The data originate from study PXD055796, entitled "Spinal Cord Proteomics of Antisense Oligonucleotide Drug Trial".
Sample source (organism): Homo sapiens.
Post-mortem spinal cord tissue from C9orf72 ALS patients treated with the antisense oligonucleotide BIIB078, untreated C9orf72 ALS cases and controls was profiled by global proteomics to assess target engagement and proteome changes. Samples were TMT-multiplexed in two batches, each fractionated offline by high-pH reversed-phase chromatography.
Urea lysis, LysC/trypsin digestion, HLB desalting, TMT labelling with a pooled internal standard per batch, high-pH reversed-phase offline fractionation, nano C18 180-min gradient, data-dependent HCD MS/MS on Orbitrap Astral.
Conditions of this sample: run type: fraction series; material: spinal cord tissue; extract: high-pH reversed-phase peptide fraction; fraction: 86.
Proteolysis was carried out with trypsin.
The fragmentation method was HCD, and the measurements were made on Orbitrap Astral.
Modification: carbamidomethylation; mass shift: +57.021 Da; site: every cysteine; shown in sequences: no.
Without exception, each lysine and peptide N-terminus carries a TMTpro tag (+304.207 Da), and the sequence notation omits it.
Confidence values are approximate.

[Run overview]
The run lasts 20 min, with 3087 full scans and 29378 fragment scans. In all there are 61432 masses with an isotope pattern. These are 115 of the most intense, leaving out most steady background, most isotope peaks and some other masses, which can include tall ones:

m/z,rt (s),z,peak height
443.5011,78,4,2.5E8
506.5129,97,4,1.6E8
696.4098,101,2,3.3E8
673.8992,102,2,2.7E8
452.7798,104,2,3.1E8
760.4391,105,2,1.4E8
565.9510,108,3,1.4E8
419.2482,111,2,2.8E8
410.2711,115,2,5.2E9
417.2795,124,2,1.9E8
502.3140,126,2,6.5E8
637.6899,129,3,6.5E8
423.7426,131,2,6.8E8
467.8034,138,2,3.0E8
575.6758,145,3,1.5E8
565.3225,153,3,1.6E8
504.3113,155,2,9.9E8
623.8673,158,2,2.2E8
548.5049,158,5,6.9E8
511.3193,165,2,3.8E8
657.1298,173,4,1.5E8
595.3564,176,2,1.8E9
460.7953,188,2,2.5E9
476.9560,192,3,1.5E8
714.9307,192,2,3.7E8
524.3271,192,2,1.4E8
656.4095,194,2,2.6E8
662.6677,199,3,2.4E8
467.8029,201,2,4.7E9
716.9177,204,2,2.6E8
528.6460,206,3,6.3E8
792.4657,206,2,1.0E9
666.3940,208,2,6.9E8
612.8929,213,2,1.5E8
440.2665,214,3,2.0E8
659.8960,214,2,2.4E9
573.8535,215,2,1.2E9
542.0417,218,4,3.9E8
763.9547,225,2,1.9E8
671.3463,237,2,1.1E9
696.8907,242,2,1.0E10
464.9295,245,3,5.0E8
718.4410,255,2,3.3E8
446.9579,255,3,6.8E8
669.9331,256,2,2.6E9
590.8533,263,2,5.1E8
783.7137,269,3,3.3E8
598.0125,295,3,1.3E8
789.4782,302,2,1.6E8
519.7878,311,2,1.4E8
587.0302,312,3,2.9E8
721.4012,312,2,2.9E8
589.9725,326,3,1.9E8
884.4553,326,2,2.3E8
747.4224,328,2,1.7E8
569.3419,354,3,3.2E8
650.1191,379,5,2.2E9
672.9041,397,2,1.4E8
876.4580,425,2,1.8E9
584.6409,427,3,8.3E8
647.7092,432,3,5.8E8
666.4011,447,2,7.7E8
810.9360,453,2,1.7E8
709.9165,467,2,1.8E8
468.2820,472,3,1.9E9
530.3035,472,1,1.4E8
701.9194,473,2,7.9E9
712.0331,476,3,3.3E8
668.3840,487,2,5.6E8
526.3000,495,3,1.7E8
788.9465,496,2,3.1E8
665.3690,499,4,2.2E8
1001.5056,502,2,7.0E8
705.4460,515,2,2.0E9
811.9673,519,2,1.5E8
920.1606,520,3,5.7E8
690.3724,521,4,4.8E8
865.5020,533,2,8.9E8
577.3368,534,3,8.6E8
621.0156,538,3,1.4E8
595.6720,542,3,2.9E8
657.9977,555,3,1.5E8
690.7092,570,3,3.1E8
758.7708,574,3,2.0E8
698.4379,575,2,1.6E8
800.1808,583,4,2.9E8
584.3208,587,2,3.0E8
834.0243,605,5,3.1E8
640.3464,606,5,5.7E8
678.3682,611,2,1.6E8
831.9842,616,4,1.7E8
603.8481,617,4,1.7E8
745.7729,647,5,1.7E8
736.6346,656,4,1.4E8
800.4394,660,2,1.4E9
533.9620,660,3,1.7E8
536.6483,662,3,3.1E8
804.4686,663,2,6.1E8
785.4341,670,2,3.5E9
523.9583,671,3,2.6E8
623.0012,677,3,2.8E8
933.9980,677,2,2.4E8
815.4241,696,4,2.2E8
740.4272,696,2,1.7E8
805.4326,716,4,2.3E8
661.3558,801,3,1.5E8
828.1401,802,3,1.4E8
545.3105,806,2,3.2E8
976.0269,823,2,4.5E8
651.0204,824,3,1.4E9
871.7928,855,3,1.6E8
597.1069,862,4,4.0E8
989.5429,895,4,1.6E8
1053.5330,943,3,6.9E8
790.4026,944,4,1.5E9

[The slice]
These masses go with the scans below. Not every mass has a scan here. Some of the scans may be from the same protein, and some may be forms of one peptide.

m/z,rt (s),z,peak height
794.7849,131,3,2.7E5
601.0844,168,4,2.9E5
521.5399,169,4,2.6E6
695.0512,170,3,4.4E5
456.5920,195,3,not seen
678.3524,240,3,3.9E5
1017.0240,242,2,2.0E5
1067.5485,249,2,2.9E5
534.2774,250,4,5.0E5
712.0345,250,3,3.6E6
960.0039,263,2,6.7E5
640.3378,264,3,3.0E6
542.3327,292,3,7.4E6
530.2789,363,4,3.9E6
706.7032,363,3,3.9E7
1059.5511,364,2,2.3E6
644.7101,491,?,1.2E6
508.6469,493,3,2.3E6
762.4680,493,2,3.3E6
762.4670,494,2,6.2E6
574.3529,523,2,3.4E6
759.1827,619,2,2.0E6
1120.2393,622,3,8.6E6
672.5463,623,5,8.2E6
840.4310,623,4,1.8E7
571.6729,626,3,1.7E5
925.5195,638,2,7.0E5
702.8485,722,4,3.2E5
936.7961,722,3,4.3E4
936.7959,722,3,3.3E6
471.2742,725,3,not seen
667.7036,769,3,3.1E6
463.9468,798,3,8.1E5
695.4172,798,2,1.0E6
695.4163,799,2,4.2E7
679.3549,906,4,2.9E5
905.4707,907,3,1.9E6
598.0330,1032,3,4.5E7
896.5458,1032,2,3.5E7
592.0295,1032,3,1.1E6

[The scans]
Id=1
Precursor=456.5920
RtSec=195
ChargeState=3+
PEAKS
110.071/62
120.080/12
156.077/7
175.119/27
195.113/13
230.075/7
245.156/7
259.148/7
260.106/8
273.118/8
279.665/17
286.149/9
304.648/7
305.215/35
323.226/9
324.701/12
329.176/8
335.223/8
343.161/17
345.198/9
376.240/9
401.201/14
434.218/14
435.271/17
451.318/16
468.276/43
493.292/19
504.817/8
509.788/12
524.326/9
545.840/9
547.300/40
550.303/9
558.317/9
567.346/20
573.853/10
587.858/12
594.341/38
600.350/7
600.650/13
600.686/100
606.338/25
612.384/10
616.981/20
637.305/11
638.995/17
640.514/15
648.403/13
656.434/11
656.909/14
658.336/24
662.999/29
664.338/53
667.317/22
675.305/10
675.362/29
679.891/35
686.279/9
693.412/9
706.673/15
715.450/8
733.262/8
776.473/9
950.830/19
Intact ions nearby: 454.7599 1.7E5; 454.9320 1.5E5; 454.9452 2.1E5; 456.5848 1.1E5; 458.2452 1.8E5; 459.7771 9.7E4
What each peak is:
  175.12 y1
  434.22 y3
  547.30 y4
  675.36 y5
  493.29 b2
  594.34 b3
  693.41 b4
  286.15 y2-NH3
  658.34 y5-NH3
  305.22 whole tag
First choice: STTVQLMQR
Probability correct: 99%
Competing matches: none
Protein: ATP-dependent translocase ABCB1 (ABCB1, P08183)

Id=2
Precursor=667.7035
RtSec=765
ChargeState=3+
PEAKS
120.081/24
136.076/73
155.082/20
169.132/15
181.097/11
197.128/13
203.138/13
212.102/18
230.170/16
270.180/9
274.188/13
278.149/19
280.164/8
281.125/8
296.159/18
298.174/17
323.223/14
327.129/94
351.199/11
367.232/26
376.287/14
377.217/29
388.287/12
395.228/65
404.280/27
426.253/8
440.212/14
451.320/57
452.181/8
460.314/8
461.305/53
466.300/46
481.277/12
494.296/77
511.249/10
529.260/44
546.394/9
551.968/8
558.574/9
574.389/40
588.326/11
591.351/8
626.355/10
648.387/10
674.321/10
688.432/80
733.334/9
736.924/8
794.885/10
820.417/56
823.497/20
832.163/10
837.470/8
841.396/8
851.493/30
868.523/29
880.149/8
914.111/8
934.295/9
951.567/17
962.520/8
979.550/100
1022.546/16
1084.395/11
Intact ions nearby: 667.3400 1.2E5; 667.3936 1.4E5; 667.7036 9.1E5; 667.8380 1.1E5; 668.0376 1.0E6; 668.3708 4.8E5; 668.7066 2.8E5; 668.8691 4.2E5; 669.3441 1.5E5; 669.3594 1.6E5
What each peak is:
  203.14 y2
  529.26 y6
  1022.55 y11
  404.28 b1
  461.31 b2
  574.39 b3
  688.43 b4
  851.49 b5
  979.55 b6
  511.25 y6-H2O
  962.52 b6-NH3
  376.29 a1
  546.39 a3
  823.50 a5
  212.10 int. PGG
  278.15 int. PPT-H2O
  280.16 int. PTV-H2O
  296.16 int. PPT
  298.17 int. PTV
  327.13 int. PGGD
  395.23 int. PPTV
  440.21 int. PGGDL
  494.30 int. PPTVV
  591.35 int. PPTVVP
  136.08 imm(Y)
First choice: VGINYQPPTVVPGGDLA
Probability correct: 99%
Competing matches: none
Protein: Tubulin alpha-1B chain (TUBA1B, P68363) (or a close relative)

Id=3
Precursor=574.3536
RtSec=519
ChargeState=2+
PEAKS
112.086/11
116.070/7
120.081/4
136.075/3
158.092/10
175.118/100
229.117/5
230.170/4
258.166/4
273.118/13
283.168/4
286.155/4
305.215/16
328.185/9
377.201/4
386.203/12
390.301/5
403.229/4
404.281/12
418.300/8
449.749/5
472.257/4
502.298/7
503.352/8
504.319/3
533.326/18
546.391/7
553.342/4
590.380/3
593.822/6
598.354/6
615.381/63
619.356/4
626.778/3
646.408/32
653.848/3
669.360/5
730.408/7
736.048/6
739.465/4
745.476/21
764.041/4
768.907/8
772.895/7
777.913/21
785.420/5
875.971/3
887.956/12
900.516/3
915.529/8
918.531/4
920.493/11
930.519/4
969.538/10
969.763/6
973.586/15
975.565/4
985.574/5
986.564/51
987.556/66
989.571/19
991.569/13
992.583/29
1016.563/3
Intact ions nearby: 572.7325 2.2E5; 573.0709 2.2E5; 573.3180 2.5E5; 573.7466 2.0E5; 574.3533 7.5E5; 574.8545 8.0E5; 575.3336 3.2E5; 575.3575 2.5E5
What each peak is:
  175.12 y1
  403.23 y3
  502.30 y4
  615.38 y5
  730.41 y6
  418.30 b1
  533.33 b2
  646.41 b3
  745.48 b4
  973.59 b6
  158.09 y1-NH3
  273.12 y2-NH3
  386.20 y3-NH3
  598.35 y5-NH3
  390.30 a1
  229.12 int. DL
  328.19 int. DLV
  112.09 imm(R-NH3)
  305.22 whole tag
First choice: IDLVLDR
Probability correct: 95%
Competing matches: none
Protein: Tubulin alpha-1B chain (TUBA1B, P68363) (or a close relative)

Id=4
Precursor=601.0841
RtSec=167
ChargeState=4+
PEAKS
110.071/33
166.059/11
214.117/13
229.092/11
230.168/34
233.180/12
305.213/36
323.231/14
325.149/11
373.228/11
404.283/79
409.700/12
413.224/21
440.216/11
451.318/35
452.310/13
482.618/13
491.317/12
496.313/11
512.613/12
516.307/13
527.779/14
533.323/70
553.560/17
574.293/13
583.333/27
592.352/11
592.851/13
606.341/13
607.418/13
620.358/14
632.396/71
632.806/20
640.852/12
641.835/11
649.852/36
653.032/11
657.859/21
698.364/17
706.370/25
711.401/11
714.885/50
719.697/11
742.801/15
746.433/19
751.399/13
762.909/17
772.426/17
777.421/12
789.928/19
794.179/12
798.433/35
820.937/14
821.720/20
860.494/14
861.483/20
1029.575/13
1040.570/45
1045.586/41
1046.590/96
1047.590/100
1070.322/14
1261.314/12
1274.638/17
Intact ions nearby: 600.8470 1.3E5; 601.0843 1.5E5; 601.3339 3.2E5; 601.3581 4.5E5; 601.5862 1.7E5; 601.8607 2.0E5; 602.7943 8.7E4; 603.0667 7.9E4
What each peak is:
  451.32 y1
  607.42 y2
  657.86 y8^2+
  714.89 y9^2+
  404.28 b1
  533.32 b2
  632.40 b3
  746.43 b4
  706.37 y9-NH3^2+
  762.91 y10-NH3^2+
  110.07 imm(H)
  305.21 whole tag
First choice: VEVNNLNNLNNHDRK
Probability correct: 99%
Competing matches: none
Protein: Eukaryotic translation initiation factor 4E-binding protein 2 (EIF4EBP2, Q13542)

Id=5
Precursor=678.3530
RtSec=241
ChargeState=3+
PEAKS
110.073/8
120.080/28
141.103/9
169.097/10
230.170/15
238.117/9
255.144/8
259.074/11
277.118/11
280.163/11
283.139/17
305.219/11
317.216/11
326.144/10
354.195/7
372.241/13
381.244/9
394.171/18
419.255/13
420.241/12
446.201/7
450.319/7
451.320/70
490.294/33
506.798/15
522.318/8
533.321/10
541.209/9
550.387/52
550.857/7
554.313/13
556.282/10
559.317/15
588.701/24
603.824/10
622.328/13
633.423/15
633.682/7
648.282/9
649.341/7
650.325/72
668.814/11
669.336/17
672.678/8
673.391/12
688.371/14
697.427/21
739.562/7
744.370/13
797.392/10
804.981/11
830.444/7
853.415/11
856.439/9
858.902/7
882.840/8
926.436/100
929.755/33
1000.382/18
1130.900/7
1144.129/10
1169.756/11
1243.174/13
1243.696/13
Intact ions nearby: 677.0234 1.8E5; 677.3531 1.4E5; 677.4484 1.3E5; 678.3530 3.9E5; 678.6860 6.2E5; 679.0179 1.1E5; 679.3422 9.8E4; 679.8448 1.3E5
What each peak is:
  451.32 y1
  550.39 y2
  697.43 y3
  554.31 y7^2+
  419.26 b1
  490.29 b2
  650.33 b3
  797.39 b4
  926.44 b5
  633.42 y3-CH4SO
  622.33 a3
  672.68 precursor-NH3^3+
  141.10 int. PA-CO
  169.10 int. PA
  277.12 int. FE
  283.14 int. PAN
  120.08 imm(F)
First choice: NACFEPANQM[+15.9949]VK
Probability correct: 99%
Competing matches: none
Protein: Tubulin alpha-1B chain (TUBA1B, P68363) (or a close relative)

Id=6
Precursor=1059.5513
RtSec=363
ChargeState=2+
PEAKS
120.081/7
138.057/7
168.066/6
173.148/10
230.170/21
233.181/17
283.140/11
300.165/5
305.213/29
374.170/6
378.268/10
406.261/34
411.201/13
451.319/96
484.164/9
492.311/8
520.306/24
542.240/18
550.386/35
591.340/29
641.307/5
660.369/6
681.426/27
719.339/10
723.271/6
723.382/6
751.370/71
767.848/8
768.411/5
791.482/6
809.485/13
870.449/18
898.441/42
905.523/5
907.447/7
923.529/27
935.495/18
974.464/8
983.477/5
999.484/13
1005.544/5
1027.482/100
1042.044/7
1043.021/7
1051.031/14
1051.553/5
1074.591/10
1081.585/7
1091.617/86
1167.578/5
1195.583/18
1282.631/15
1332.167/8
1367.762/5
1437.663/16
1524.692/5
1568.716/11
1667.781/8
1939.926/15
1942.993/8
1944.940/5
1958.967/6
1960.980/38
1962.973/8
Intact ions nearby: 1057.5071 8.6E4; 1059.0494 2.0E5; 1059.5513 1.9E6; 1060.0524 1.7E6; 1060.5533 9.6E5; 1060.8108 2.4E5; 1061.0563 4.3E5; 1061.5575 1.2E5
What each peak is:
  451.32 y1
  550.39 y2
  681.43 y3
  809.49 y4
  923.53 y5
  1091.62 y7
  406.26 b1
  520.31 b2
  591.34 b3
  751.37 b4
  898.44 b5
  1027.48 b6
  1437.66 b10
  1568.72 b11
  1667.78 b12
  1074.59 y7-NH3
  378.27 a1
  492.31 a2
  870.45 a5
  999.48 a6
  1051.03 precursor-NH3^2+
  283.14 int. PAN
  374.17 int. FEP
  411.20 int. PANQ
  542.24 int. PANQM
  641.31 int. PANQMV
  120.08 imm(F)
  305.21 whole tag
First choice: TNACFEPANQMVK
Probability correct: 99%
Competing matches: none
Protein: Tubulin alpha-1B chain (TUBA1B, P68363) (or a close relative)

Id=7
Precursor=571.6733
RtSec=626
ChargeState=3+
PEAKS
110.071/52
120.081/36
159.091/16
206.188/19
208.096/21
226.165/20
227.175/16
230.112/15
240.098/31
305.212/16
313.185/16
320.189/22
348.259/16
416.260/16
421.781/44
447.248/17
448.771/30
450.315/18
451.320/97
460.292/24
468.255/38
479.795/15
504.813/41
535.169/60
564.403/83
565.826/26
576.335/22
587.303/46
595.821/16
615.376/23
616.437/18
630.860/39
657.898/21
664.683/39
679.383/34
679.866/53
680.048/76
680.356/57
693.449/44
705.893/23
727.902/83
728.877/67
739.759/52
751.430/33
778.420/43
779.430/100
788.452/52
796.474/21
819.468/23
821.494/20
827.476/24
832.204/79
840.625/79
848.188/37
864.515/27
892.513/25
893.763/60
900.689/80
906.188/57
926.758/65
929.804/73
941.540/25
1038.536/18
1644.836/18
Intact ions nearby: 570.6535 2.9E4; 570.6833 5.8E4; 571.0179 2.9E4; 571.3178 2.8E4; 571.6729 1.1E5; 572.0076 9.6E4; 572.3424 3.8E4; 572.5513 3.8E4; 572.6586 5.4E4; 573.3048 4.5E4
What each peak is:
  451.32 y1
  226.17 y1^2+
  564.40 y2
  693.45 y3
  821.49 y4
  680.36 b3
  779.43 b4
  892.51 b5
  751.43 a4
  864.52 a5
First choice: YPDVIQELK
Probability correct: 99%
Competing matches: none
Protein: Metal transporter CNNM4 (CNNM4, Q6P4Q7)

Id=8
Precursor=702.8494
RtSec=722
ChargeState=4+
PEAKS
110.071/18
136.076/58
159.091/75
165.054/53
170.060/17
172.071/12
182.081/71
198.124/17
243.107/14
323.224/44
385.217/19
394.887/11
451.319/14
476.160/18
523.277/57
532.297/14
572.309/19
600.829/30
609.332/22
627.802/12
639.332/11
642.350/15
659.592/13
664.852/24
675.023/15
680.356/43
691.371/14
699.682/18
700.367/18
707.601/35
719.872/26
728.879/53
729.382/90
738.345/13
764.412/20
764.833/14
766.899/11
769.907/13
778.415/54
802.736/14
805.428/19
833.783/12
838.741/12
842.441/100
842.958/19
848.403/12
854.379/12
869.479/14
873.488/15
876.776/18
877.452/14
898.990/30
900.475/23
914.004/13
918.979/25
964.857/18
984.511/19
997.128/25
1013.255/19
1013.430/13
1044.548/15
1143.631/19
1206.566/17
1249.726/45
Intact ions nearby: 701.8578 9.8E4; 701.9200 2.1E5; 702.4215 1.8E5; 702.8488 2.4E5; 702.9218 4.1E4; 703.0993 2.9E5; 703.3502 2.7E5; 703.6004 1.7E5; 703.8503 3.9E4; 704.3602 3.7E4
What each peak is:
  182.08 y1
  1044.55 b6
  1143.63 b7
  572.31 b7^2+
  600.83 b8^2+
  664.85 b9^2+
  700.37 b10^2+
  728.88 b11^2+
  778.42 b12^2+
  842.44 b13^2+
  898.99 b14^2+
  984.51 b16^2+
  691.37 b10-H2O^2+
  719.87 b11-H2O^2+
  769.91 b12-NH3^2+
  918.98 b15-NH3^2+
  172.07 int. GN
  243.11 int. GNA
  476.16 int. CWE
  110.07 imm(H)
  136.08 imm(Y)
  159.09 imm(W)
  729.38 b11^2+ isotope
First choice: ECISIHVGQAGVQIGNACWELY
Probability correct: 99%
Competing matches: none
Protein: Tubulin alpha-1B chain (TUBA1B, P68363) (or a close relative)

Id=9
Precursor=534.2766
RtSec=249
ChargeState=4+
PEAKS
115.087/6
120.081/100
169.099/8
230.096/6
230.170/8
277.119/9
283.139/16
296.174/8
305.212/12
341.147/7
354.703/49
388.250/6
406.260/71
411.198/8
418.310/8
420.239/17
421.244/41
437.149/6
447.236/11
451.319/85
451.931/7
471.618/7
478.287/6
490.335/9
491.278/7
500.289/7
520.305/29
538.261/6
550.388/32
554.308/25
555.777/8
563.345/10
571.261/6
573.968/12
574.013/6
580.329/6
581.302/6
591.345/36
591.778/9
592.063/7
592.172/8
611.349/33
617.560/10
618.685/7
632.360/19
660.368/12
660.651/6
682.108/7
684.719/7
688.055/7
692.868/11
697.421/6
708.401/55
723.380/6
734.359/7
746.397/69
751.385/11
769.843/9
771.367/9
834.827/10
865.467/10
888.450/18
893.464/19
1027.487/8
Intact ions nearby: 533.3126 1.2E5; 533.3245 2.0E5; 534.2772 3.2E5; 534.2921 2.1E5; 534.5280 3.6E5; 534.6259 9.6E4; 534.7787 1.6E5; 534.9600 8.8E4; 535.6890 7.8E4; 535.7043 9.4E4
Against scan 6, this peptide measures about 15.99 Da heavier. The peaks in common include that scan's b1, b2, b3, b4, b6, y1 and y2. Shifted by that mass: that scan's y3 to 697.42.
What each peak is:
  451.32 y1
  550.39 y2
  697.42 y3
  554.31 y7^2+
  406.26 b1
  520.31 b2
  591.35 b3
  751.39 b4
  1027.49 b6
  734.36 b4-NH3
  563.35 a3
  723.38 a4
  283.14 int. PAN
  411.20 int. PANQ
  437.15 int. CFE
  120.08 imm(F)
  305.21 whole tag
First choice: TNACFEPANQM[+15.9949]VK
Probability correct: 98%
Competing matches: none
Protein: Tubulin alpha-1B chain (TUBA1B, P68363) (or a close relative)

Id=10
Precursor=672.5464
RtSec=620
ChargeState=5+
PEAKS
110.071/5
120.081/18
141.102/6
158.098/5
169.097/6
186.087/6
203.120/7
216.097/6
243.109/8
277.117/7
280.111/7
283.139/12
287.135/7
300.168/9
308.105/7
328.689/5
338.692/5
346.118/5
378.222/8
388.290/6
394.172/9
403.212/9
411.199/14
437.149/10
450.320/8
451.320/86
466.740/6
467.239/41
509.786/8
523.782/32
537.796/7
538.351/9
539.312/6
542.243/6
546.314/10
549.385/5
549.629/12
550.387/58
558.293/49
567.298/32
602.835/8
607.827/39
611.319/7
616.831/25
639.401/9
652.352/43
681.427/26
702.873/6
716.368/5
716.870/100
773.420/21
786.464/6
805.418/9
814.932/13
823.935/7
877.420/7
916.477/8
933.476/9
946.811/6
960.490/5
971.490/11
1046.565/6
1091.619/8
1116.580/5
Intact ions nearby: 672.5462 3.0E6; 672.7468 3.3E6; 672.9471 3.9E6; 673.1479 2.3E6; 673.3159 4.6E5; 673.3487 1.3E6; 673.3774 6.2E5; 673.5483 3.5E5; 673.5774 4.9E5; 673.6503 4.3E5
Compared with scan 6, this peptide measures about 1240.61 Da heavier. Recurring here: that scan's y1, y2, y3 and y7.
What each peak is:
  451.32 y1
  550.39 y2
  681.43 y3
  1091.62 y7
  546.31 y7^2+
  539.31 b2
  338.69 b3^2+
  805.42 b4
  403.21 b4^2+
  933.48 b5
  467.24 b5^2+
  1046.57 b6
  523.78 b6^2+
  567.30 b7^2+
  616.83 b8^2+
  652.35 b9^2+
  716.87 b10^2+
  773.42 b11^2+
  823.94 b12^2+
  916.48 b14^2+
  537.80 y7-NH3^2+
  558.29 b7-H2O^2+
  607.83 b8-H2O^2+
  814.93 b12-H2O^2+
  141.10 int. PA-CO
  169.10 int. PA
  186.09 int. NA
  216.10 int. TN
  243.11 int. NQ
  277.12 int. FE
  280.11 int. CF-CO
  283.14 int. PAN
  287.14 int. TNA
  308.11 int. CF
  346.12 int. NAC
  411.20 int. PANQ
  437.15 int. CFE
  110.07 imm(H)
  120.08 imm(F)
First choice: AYHEQLSVAEITNACFEPANQMVK
Probability correct: 99%
Competing matches: none
Protein: Tubulin alpha-1B chain (TUBA1B, P68363) (or a close relative)

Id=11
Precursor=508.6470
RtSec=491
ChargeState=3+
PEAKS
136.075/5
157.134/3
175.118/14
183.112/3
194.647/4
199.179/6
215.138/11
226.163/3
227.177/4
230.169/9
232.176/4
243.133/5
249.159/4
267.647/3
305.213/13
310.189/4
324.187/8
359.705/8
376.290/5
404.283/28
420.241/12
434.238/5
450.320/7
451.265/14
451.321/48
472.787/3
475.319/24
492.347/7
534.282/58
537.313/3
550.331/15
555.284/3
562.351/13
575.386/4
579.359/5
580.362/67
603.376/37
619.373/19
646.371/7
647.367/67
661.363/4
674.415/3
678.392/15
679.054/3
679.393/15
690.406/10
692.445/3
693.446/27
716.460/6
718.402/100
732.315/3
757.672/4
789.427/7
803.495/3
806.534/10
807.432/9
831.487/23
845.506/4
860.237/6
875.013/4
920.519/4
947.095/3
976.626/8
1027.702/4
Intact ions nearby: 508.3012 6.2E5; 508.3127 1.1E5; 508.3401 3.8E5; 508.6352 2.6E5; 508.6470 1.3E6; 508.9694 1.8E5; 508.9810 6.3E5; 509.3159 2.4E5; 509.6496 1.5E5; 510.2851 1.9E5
What each peak is:
  451.32 y1
  226.16 y1^2+
  580.36 y2
  693.45 y3
  806.53 y4
  420.24 b1
  534.28 b2
  647.37 b3
  718.40 b4
  831.49 b5
  562.35 y2-H2O
  619.37 a3
  690.41 a4
  803.50 a5
  199.18 int. IL-CO
  215.14 int. LE-CO
  227.18 int. IL
  243.13 int. LE
  305.21 whole tag
First choice: DNLAILEK
Probability correct: 99%
Competing matches: none
Protein: Calcium-binding protein 39-like (CAB39L, Q9H9S4)
Looks chimeric with: VAQLEQVYIR (3+, m/z 508.30): y1 175.12, y3 451.27, b2 475.32, y4 550.33, b3 603.38, y5 678.39, b4 716.46, y6 807.43, b5 845.51, y7 920.52

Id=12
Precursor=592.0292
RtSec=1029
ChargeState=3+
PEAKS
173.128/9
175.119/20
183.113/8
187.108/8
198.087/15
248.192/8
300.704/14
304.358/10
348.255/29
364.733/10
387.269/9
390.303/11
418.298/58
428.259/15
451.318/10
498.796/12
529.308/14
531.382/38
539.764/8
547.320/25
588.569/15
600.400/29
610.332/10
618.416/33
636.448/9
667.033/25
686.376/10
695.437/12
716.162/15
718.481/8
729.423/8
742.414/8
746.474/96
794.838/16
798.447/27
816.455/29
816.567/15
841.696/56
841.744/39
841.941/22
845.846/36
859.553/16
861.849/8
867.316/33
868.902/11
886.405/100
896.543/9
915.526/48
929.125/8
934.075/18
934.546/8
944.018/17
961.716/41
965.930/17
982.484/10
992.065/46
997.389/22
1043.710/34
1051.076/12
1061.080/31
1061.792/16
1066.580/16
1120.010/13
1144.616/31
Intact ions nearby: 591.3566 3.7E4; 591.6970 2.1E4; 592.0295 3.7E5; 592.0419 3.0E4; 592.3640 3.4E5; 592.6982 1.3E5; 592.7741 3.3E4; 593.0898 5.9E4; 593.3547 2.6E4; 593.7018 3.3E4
What each peak is:
  175.12 y1
  428.26 y4
  529.31 y5
  729.42 y7
  816.46 y8
  915.53 y9
  418.30 b1
  531.38 b2
  618.42 b3
  746.47 b4
  859.55 b5
  798.45 y8-H2O
  600.40 b3-H2O
  390.30 a1
  718.48 a4
First choice: LISQIVSSITAS[-18.0106]LR
Probability correct: 50%
Competing matches: LISQIVSS[-18.0106]ITASLR (prob. 20%); LISQIVSSIT[-18.0106]ASLR (prob. 10%); LISQIVS[-18.0106]SITASLR (prob. 5%); something unlisted (prob. 15%)
Protein: Tubulin alpha-1B chain (TUBA1B, P68363) (or a close relative)

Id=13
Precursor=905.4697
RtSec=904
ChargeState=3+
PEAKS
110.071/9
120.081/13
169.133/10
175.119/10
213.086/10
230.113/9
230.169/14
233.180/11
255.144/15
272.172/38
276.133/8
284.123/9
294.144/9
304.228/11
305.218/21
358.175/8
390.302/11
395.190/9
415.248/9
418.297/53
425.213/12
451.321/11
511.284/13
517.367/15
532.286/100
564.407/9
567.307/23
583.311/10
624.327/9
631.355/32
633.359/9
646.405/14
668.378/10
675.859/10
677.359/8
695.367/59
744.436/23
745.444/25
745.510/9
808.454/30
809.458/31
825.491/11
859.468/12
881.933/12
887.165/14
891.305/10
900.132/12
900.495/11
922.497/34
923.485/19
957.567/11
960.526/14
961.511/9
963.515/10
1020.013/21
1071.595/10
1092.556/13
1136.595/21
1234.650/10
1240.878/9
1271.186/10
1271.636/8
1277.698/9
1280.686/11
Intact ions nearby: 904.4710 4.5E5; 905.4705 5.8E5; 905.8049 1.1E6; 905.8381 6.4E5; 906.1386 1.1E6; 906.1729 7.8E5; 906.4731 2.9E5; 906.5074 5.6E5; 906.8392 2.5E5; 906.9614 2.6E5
What each peak is:
  175.12 y1
  272.17 y2
  532.29 y4
  631.36 y5
  744.44 y6
  859.47 y7
  960.53 y8
  567.31 b2
  624.33 b3
  695.37 b4
  808.45 b5
  922.50 b6
  1136.60 b8
  255.14 y2-NH3
  677.36 b4-H2O
  230.11 int. QT
  276.13 int. FQ
  358.18 int. PYP
  120.08 imm(F)
  809.46 b5 isotope
First choice: FDGALNVDLTEFQTN[+0.9840]LVPYPR
Probability correct: 40%
Competing matches: something unlisted (prob. 60%)
Protein: Tubulin alpha-1B chain (TUBA1B, P68363) (or a close relative), if the peptide is right

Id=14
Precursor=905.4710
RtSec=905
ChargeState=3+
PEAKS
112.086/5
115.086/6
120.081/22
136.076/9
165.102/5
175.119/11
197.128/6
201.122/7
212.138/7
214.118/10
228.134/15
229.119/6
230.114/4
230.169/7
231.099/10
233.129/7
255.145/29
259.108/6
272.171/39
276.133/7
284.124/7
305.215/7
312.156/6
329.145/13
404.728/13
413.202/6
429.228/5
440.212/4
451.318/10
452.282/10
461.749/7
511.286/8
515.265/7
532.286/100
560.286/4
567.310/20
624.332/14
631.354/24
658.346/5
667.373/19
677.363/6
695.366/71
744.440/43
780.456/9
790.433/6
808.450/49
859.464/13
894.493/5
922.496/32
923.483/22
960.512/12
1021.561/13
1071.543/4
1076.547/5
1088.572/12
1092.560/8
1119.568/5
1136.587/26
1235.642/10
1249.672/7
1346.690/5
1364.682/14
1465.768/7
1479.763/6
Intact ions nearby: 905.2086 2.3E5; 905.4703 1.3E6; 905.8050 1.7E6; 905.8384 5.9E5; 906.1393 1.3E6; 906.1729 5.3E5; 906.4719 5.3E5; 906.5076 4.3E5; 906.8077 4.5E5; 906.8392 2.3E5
What each peak is:
  175.12 y1
  272.17 y2
  532.29 y4
  631.35 y5
  744.44 y6
  859.46 y7
  960.51 y8
  1088.57 y9
  1235.64 y10
  1364.68 y11
  452.28 b1
  567.31 b2
  624.33 b3
  695.37 b4
  808.45 b5
  922.50 b6
  1021.56 b7
  1136.59 b8
  1249.67 b9
  1479.76 b11
  255.15 y2-NH3
  515.27 y4-NH3
  1071.54 y9-NH3
  677.36 b4-H2O
  790.43 b5-H2O
  1119.57 b8-NH3
  667.37 a4
  780.46 a5
  894.49 a6
  197.13 int. VP
  201.12 int. DL-CO
  214.12 int. NV
  228.13 int. LN
  229.12 int. DL
  230.11 int. QT
  231.10 int. TE
  276.13 int. FQ
  329.15 int. NVD
  112.09 imm(R-NH3)
  120.08 imm(F)
  136.08 imm(Y)
  305.22 whole tag
First choice: FDGALNVDLTEFQTN[+0.9840]LVPYPR
Probability correct: 99%
Competing matches: none
Protein: Tubulin alpha-1B chain (TUBA1B, P68363) (or a close relative)

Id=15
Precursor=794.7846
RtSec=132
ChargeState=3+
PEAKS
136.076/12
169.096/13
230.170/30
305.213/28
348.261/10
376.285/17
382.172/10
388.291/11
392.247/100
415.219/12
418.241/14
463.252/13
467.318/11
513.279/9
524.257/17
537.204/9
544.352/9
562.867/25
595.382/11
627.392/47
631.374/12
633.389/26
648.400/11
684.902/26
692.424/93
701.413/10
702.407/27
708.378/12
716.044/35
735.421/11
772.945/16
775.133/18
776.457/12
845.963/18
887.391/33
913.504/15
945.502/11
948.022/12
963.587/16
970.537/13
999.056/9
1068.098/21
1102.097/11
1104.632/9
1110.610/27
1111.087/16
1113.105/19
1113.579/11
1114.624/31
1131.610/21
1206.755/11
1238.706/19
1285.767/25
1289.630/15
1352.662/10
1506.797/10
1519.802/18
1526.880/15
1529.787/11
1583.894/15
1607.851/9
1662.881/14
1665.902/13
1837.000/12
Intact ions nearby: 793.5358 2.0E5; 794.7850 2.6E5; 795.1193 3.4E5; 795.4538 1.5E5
What each peak is:
  595.38 y3
  692.42 y4
  562.87 y5^2+
  627.39 y6^2+
  684.90 y7^2+
  735.42 y8^2+
  1526.88 y9
  1583.89 y10
  392.25 b1
  631.37 b4
  702.41 b5
  913.50 b8
  845.96 b12^2+
  305.21 whole tag
First choice: SPAAAPGGTDEKPSGK
Probability correct: 99%
Competing matches: none
Protein: 26S proteasome non-ATPase regulatory subunit 2 (PSMD2, Q13200)

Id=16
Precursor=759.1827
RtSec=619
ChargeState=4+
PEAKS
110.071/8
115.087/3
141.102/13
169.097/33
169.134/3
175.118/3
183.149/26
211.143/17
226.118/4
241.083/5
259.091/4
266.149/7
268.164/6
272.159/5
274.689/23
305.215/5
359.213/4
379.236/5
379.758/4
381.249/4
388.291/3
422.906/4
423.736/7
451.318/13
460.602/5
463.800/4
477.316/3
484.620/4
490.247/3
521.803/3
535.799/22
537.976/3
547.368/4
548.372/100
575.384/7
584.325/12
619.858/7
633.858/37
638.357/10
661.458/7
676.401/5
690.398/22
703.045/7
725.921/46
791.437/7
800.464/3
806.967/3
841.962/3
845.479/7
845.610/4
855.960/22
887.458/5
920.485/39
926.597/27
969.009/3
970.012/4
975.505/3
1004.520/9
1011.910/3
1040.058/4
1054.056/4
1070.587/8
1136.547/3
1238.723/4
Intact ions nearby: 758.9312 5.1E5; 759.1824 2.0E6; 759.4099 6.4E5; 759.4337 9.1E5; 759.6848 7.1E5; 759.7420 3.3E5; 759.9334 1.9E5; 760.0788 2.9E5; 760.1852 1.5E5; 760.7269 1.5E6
What each peak is:
  451.32 y1
  548.37 y2
  274.69 y2^2+
  661.46 y3
  379.76 y4^2+
  926.60 y6
  463.80 y6^2+
  845.48 b5
  1070.59 b7
  535.80 b7^2+
  584.33 b8^2+
  633.86 b9^2+
  690.40 b10^2+
  725.92 b11^2+
  791.44 b12^2+
  855.96 b13^2+
  920.49 b14^2+
  969.01 b15^2+
  1004.52 b16^2+
  1054.06 b17^2+
  141.10 int. AP-CO
  169.10 int. AP
  183.15 int. PL-CO
  211.14 int. PL
  226.12 int. PQ
  241.08 int. EE-H2O
  259.09 int. EE
  266.15 int. PAP
  268.16 int. PAV
  379.24 int. PAPL
  381.25 int. PVIA
  305.22 whole tag
First choice: RSPEAPQPVIAMEEPAVPAPLPK with an M+1 precursor
Probability correct: 99%
Competing matches: none
Protein: Hematopoietic lineage cell-specific protein (HCLS1, P14317)

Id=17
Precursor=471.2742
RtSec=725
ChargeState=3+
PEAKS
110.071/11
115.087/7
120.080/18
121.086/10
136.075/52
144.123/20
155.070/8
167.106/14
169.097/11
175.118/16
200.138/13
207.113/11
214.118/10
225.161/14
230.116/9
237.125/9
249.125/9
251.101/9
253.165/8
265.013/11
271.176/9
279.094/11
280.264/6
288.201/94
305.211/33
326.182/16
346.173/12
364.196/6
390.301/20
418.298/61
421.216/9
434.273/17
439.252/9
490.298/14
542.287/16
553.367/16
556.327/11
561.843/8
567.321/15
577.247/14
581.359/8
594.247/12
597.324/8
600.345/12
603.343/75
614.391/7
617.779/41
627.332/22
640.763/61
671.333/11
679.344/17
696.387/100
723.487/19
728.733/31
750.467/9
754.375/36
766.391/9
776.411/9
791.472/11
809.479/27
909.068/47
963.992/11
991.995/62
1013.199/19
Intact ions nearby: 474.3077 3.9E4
What each peak is:
  175.12 y1
  288.20 y2
  603.34 y5
  418.30 b1
  581.36 b2
  696.39 b3
  271.18 y2-NH3
  390.30 a1
  553.37 a2
  136.08 imm(Y)
  305.21 whole tag
First choice: LYDIVTDLR
Probability correct: 98%
Competing matches: none
Protein: D-2-hydroxyglutarate dehydrogenase, mitochondrial (D2HGDH, Q8N465)

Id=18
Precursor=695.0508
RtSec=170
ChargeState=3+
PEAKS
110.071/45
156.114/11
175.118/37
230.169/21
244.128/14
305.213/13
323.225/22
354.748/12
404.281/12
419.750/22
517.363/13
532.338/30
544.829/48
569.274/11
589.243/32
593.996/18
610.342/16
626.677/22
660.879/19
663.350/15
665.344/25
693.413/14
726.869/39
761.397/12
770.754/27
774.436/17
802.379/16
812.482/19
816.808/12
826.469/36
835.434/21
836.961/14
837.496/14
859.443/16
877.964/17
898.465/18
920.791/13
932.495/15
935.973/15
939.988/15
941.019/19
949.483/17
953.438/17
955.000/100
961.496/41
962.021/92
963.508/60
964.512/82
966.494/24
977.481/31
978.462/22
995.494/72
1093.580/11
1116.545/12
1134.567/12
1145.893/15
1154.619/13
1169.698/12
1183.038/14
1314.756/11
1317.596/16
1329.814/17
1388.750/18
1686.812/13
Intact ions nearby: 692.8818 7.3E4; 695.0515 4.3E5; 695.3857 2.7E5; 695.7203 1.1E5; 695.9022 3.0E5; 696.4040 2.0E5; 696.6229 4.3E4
What each peak is:
  175.12 y1
  569.27 y4
  995.49 y8
  726.87 y12^2+
  404.28 b1
  532.34 b2
  544.83 b7^2+
  1314.76 b9
  826.47 b12^2+
  955.00 b14^2+
  977.48 y8-H2O
  978.46 y8-NH3
  1134.57 y9-NH3
  110.07 imm(H)
  305.21 whole tag
First choice: VQVAVMRPEVTHQER
Probability correct: 99%
Competing matches: none
Protein: Isoform 2 of Semaphorin-4D (SEMA4D, Q92854-2)

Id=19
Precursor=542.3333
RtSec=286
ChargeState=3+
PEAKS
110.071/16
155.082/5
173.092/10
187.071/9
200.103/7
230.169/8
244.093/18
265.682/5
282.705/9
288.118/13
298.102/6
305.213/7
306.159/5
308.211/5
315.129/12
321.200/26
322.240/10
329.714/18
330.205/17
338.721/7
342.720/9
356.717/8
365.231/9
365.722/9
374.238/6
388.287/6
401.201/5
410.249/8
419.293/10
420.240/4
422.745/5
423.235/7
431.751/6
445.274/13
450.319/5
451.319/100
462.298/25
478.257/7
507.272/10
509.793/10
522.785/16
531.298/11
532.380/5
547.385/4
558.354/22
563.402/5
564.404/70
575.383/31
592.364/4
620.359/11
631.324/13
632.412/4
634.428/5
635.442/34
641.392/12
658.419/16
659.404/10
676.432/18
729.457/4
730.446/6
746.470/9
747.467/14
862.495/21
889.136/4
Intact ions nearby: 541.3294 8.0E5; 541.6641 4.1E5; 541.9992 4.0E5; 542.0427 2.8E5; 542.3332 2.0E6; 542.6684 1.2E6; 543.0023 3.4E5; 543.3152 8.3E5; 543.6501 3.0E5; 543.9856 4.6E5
What each peak is:
  451.32 y1
  564.40 y2
  282.71 y2^2+
  635.44 y3
  462.30 b1
  575.38 b2
  676.43 b3
  338.72 b3^2+
  747.47 b4
  374.24 b4^2+
  862.50 b5
  431.75 b5^2+
  531.30 b7^2+
  746.47 y4-NH3
  558.35 b2-NH3
  658.42 b3-H2O
  659.40 b3-NH3
  329.71 b3-H2O^2+
  330.21 b3-NH3^2+
  729.46 b4-H2O
  730.45 b4-NH3
  365.23 b4-H2O^2+
  365.72 b4-NH3^2+
  422.75 b5-H2O^2+
  423.24 b5-NH3^2+
  522.79 b7-NH3^2+
  547.39 a2
  155.08 int. TA-H2O
  173.09 int. TA
  187.07 int. AD
  200.10 int. QA
  244.09 int. DQ
  288.12 int. TAD
  315.13 int. ADQ
  401.20 int. ITAD
  305.21 whole tag
First choice: R[+0.9840]ITADQALK
Probability correct: 90%
Competing matches: none
Protein: Calcium/calmodulin-dependent protein kinase type II subunit gamma (CAMK2G, Q13555)

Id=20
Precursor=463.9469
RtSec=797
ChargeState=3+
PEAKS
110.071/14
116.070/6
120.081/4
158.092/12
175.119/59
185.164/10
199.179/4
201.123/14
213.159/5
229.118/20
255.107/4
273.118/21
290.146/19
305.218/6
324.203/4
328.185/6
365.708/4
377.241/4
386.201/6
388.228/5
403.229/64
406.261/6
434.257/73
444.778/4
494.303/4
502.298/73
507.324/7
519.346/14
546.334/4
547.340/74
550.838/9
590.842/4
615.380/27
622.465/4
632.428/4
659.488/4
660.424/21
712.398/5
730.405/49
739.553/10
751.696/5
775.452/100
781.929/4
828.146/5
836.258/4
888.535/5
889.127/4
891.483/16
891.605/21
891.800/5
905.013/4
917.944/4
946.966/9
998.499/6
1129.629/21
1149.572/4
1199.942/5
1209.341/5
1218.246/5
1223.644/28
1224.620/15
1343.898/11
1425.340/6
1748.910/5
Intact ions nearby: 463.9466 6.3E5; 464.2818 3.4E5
Compared with scan 3, the neutral mass is about 242.13 Da heavier. Shared peaks include that scan's y1, y3, y4, y5 and y6. Moved by the same mass: scan 3's b1 to 660.42 (b3 here), b2 to 775.45 (b4 here), b3 to 888.54 (b5 here).
What each peak is:
  175.12 y1
  290.15 y2
  403.23 y3
  502.30 y4
  615.38 y5
  730.41 y6
  365.71 y6^2+
  434.26 b1
  547.34 b2
  660.42 b3
  775.45 b4
  888.54 b5
  158.09 y1-NH3
  273.12 y2-NH3
  386.20 y3-NH3
  712.40 y6-H2O
  406.26 a1
  519.35 a2
  632.43 a3
  185.16 int. LV-CO
  201.12 int. ID-CO
  213.16 int. LV
  229.12 int. ID
  328.19 int. DLV
First choice: EIIDLVLDR
Probability correct: 99%
Competing matches: none
Protein: Tubulin alpha-1B chain (TUBA1B, P68363) (or a close relative)

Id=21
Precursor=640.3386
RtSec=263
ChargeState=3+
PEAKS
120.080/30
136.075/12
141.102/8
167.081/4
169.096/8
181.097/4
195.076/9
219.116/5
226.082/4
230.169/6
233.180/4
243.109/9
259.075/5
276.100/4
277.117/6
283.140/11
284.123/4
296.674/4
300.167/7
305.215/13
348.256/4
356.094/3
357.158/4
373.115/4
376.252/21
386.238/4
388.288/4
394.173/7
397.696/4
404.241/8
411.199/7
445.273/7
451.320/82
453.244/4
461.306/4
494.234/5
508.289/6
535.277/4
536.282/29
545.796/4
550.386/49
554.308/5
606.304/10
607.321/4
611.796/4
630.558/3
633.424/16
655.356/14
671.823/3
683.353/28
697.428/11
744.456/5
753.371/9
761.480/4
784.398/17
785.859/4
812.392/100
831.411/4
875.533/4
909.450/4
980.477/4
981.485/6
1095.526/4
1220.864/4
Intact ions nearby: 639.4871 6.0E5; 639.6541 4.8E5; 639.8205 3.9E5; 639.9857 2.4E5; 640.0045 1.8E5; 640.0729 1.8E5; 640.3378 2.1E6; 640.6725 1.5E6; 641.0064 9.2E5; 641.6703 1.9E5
Compared with scan 5, the neutral mass is about 114.04 Da lighter. Shared peaks include scan 5's y1, y2, y3 and y7^2+. Shifted by that mass: that scan's b2 to 376.25 (b1 here), b3 to 536.28 (b2 here), b4 to 683.35 (b3 here), b5 to 812.39 (b4 here).
What each peak is:
  451.32 y1
  550.39 y2
  697.43 y3
  554.31 y7^2+
  376.25 b1
  536.28 b2
  683.35 b3
  812.39 b4
  909.45 b5
  980.48 b6
  633.42 y3-CH4SO
  761.48 y4-CH4SO
  545.80 y7-NH3^2+
  348.26 a1
  508.29 a2
  655.36 a3
  784.40 a4
  141.10 int. PA-CO
  169.10 int. PA
  243.11 int. NQ
  276.10 int. QM[+15.9949]
  277.12 int. FE
  283.14 int. PAN
  411.20 int. PANQ
  120.08 imm(F)
  305.22 whole tag
First choice: ACFEPANQM[+15.9949]VK
Probability correct: 99%
Competing matches: none
Protein: Tubulin alpha-1B chain (TUBA1B, P68363) (or a close relative)

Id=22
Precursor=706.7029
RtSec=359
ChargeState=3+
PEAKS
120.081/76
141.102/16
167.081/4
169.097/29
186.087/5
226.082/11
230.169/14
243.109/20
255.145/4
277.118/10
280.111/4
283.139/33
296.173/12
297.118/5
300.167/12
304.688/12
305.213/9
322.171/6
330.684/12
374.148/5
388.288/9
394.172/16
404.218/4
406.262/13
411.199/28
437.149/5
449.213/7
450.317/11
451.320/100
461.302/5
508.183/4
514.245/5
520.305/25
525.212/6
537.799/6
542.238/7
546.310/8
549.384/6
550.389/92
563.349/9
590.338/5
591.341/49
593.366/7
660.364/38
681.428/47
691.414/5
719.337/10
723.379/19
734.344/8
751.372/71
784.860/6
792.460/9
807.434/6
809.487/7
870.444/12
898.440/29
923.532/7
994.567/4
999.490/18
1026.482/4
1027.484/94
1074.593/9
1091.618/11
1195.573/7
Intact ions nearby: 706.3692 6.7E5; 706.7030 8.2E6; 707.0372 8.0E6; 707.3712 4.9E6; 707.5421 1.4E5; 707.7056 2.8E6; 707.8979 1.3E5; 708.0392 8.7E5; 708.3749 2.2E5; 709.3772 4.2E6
Same neutral mass as scan 6, in a different charge state and at about the same time. Shared peaks include that scan's b5, b6, y1, y2, y3, y4, y5 and y7.
What each peak is:
  451.32 y1
  550.39 y2
  681.43 y3
  809.49 y4
  923.53 y5
  994.57 y6
  1091.62 y7
  546.31 y7^2+
  406.26 b1
  520.31 b2
  591.34 b3
  751.37 b4
  898.44 b5
  1027.48 b6
  1195.57 b8
  792.46 y4-NH3
  1074.59 y7-NH3
  537.80 y7-NH3^2+
  734.34 b4-NH3
  563.35 a3
  723.38 a4
  870.44 a5
  999.49 a6
  141.10 int. PA-CO
  169.10 int. PA
  186.09 int. NA
  243.11 int. NQ
  277.12 int. FE
  283.14 int. PAN
  374.15 int. NQM
  411.20 int. PANQ
  437.15 int. CFE
  508.18 int. ACFE
  542.24 int. PANQM
  120.08 imm(F)
  305.21 whole tag
First choice: TNACFEPANQMVK
Probability correct: 99%
Competing matches: none
Protein: Tubulin alpha-1B chain (TUBA1B, P68363) (or a close relative)

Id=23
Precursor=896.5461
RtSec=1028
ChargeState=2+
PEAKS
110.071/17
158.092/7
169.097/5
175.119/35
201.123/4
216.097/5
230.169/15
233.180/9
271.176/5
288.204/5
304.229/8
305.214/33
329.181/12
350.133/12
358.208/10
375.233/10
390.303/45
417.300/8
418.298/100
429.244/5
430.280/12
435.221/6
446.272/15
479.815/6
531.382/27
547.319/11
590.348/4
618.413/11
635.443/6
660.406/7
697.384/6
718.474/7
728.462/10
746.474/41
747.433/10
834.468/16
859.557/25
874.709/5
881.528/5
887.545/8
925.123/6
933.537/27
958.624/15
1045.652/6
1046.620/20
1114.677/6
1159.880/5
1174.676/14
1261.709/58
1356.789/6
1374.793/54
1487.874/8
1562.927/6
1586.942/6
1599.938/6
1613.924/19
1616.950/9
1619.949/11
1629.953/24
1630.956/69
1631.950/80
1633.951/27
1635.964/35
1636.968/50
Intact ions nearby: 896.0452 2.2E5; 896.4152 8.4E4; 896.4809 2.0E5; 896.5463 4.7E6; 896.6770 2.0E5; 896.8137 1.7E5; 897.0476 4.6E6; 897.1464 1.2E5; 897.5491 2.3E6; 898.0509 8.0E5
What each peak is:
  175.12 y1
  288.20 y2
  375.23 y3
  446.27 y4
  547.32 y5
  660.41 y6
  747.43 y7
  834.47 y8
  933.54 y9
  1046.62 y10
  1174.68 y11
  1261.71 y12
  1374.79 y13
  418.30 b1
  531.38 b2
  618.41 b3
  746.47 b4
  859.56 b5
  958.62 b6
  1045.65 b7
  158.09 y1-NH3
  271.18 y2-NH3
  358.21 y3-NH3
  429.24 y4-NH3
  1356.79 y13-H2O
  728.46 b4-H2O
  1114.68 b8-H2O
  1487.87 b12-NH3
  390.30 a1
  718.47 a4
  887.55 precursor-H2O^2+
  201.12 int. IS
  216.10 int. SQ
  329.18 int. ISQ
  305.21 whole tag
First choice: LISQIVSSITASLR
Probability correct: 99%
Competing matches: none
Protein: Tubulin alpha-1B chain (TUBA1B, P68363) (or a close relative)

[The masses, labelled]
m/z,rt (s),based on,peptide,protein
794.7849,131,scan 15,SPAAAPGGTDEKPSGK,PSMD2
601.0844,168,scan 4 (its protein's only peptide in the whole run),VEVNNLNNLNNHDRK,EIF4EBP2 (rests on one peptide)
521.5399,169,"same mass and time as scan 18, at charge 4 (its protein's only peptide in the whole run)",VQVAVMRPEVTHQER,SEMA4D (rests on one peptide)
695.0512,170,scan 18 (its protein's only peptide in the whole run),VQVAVMRPEVTHQER,SEMA4D (rests on one peptide)
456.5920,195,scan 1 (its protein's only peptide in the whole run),STTVQLMQR,ABCB1 (rests on one peptide)
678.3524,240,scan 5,NACFEPANQM[+15.9949]VK,TUBA1B (or a close relative)
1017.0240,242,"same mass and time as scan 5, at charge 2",NACFEPANQM[+15.9949]VK,TUBA1B (or a close relative)
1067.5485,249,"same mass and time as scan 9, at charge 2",TNACFEPANQM[+15.9949]VK,TUBA1B (or a close relative)
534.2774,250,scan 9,TNACFEPANQM[+15.9949]VK,TUBA1B (or a close relative)
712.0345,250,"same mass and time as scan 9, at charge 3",TNACFEPANQM[+15.9949]VK,TUBA1B (or a close relative)
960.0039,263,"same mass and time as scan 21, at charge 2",ACFEPANQM[+15.9949]VK,TUBA1B (or a close relative)
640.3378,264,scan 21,ACFEPANQM[+15.9949]VK,TUBA1B (or a close relative)
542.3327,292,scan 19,R[+0.9840]ITADQALK,CAMK2G
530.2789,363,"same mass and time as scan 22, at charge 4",TNACFEPANQMVK,TUBA1B (or a close relative)
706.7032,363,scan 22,TNACFEPANQMVK,TUBA1B (or a close relative)
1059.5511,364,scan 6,TNACFEPANQMVK,TUBA1B (or a close relative)
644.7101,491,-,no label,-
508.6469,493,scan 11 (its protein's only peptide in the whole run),DNLAILEK,CAB39L (rests on one peptide)
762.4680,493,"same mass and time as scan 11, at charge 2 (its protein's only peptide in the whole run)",DNLAILEK,CAB39L (rests on one peptide)
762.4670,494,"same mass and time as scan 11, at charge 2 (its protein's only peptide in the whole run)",DNLAILEK,CAB39L (rests on one peptide)
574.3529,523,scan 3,IDLVLDR,TUBA1B (or a close relative)
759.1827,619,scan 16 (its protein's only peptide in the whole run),RSPEAPQPVIAMEEPAVPAPLPK with an M+1 precursor,HCLS1 (rests on one peptide)
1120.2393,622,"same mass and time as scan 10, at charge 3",AYHEQLSVAEITNACFEPANQMVK,TUBA1B (or a close relative)
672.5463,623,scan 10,AYHEQLSVAEITNACFEPANQMVK,TUBA1B (or a close relative)
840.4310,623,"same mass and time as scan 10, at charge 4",AYHEQLSVAEITNACFEPANQMVK,TUBA1B (or a close relative)
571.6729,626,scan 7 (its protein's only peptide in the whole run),YPDVIQELK,CNNM4 (rests on one peptide)
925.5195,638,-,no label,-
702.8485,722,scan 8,ECISIHVGQAGVQIGNACWELY,TUBA1B (or a close relative)
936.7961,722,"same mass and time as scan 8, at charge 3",ECISIHVGQAGVQIGNACWELY,TUBA1B (or a close relative)
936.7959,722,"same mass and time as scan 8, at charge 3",ECISIHVGQAGVQIGNACWELY,TUBA1B (or a close relative)
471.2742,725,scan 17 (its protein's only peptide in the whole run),LYDIVTDLR,D2HGDH (rests on one peptide)
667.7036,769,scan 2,VGINYQPPTVVPGGDLA,TUBA1B (or a close relative)
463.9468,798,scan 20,EIIDLVLDR,TUBA1B (or a close relative)
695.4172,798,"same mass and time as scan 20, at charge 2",EIIDLVLDR,TUBA1B (or a close relative)
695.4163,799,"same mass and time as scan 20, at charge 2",EIIDLVLDR,TUBA1B (or a close relative)
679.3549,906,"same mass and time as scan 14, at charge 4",FDGALNVDLTEFQTN[+0.9840]LVPYPR,TUBA1B (or a close relative)
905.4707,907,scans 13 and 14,FDGALNVDLTEFQTN[+0.9840]LVPYPR,TUBA1B (or a close relative)
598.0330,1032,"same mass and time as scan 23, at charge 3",LISQIVSSITASLR,TUBA1B (or a close relative)
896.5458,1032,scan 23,LISQIVSSITASLR,TUBA1B (or a close relative)
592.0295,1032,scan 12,LISQIVSSITAS[-18.0106]LR (site uncertain),TUBA1B (or a close relative)

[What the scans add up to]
- Scans 2, 3, 5, 6, 8, 9, 10, 12, 14, 20, 21, 22 and 23: 10 peptides of Tubulin alpha-1B chain (TUBA1B, P68363). These scans cover residues 3-24, 113-121, 230-264, 281-304 and 353-369 of its 451 residues. Each could also come from a close relative. Scan 13 may belong here too.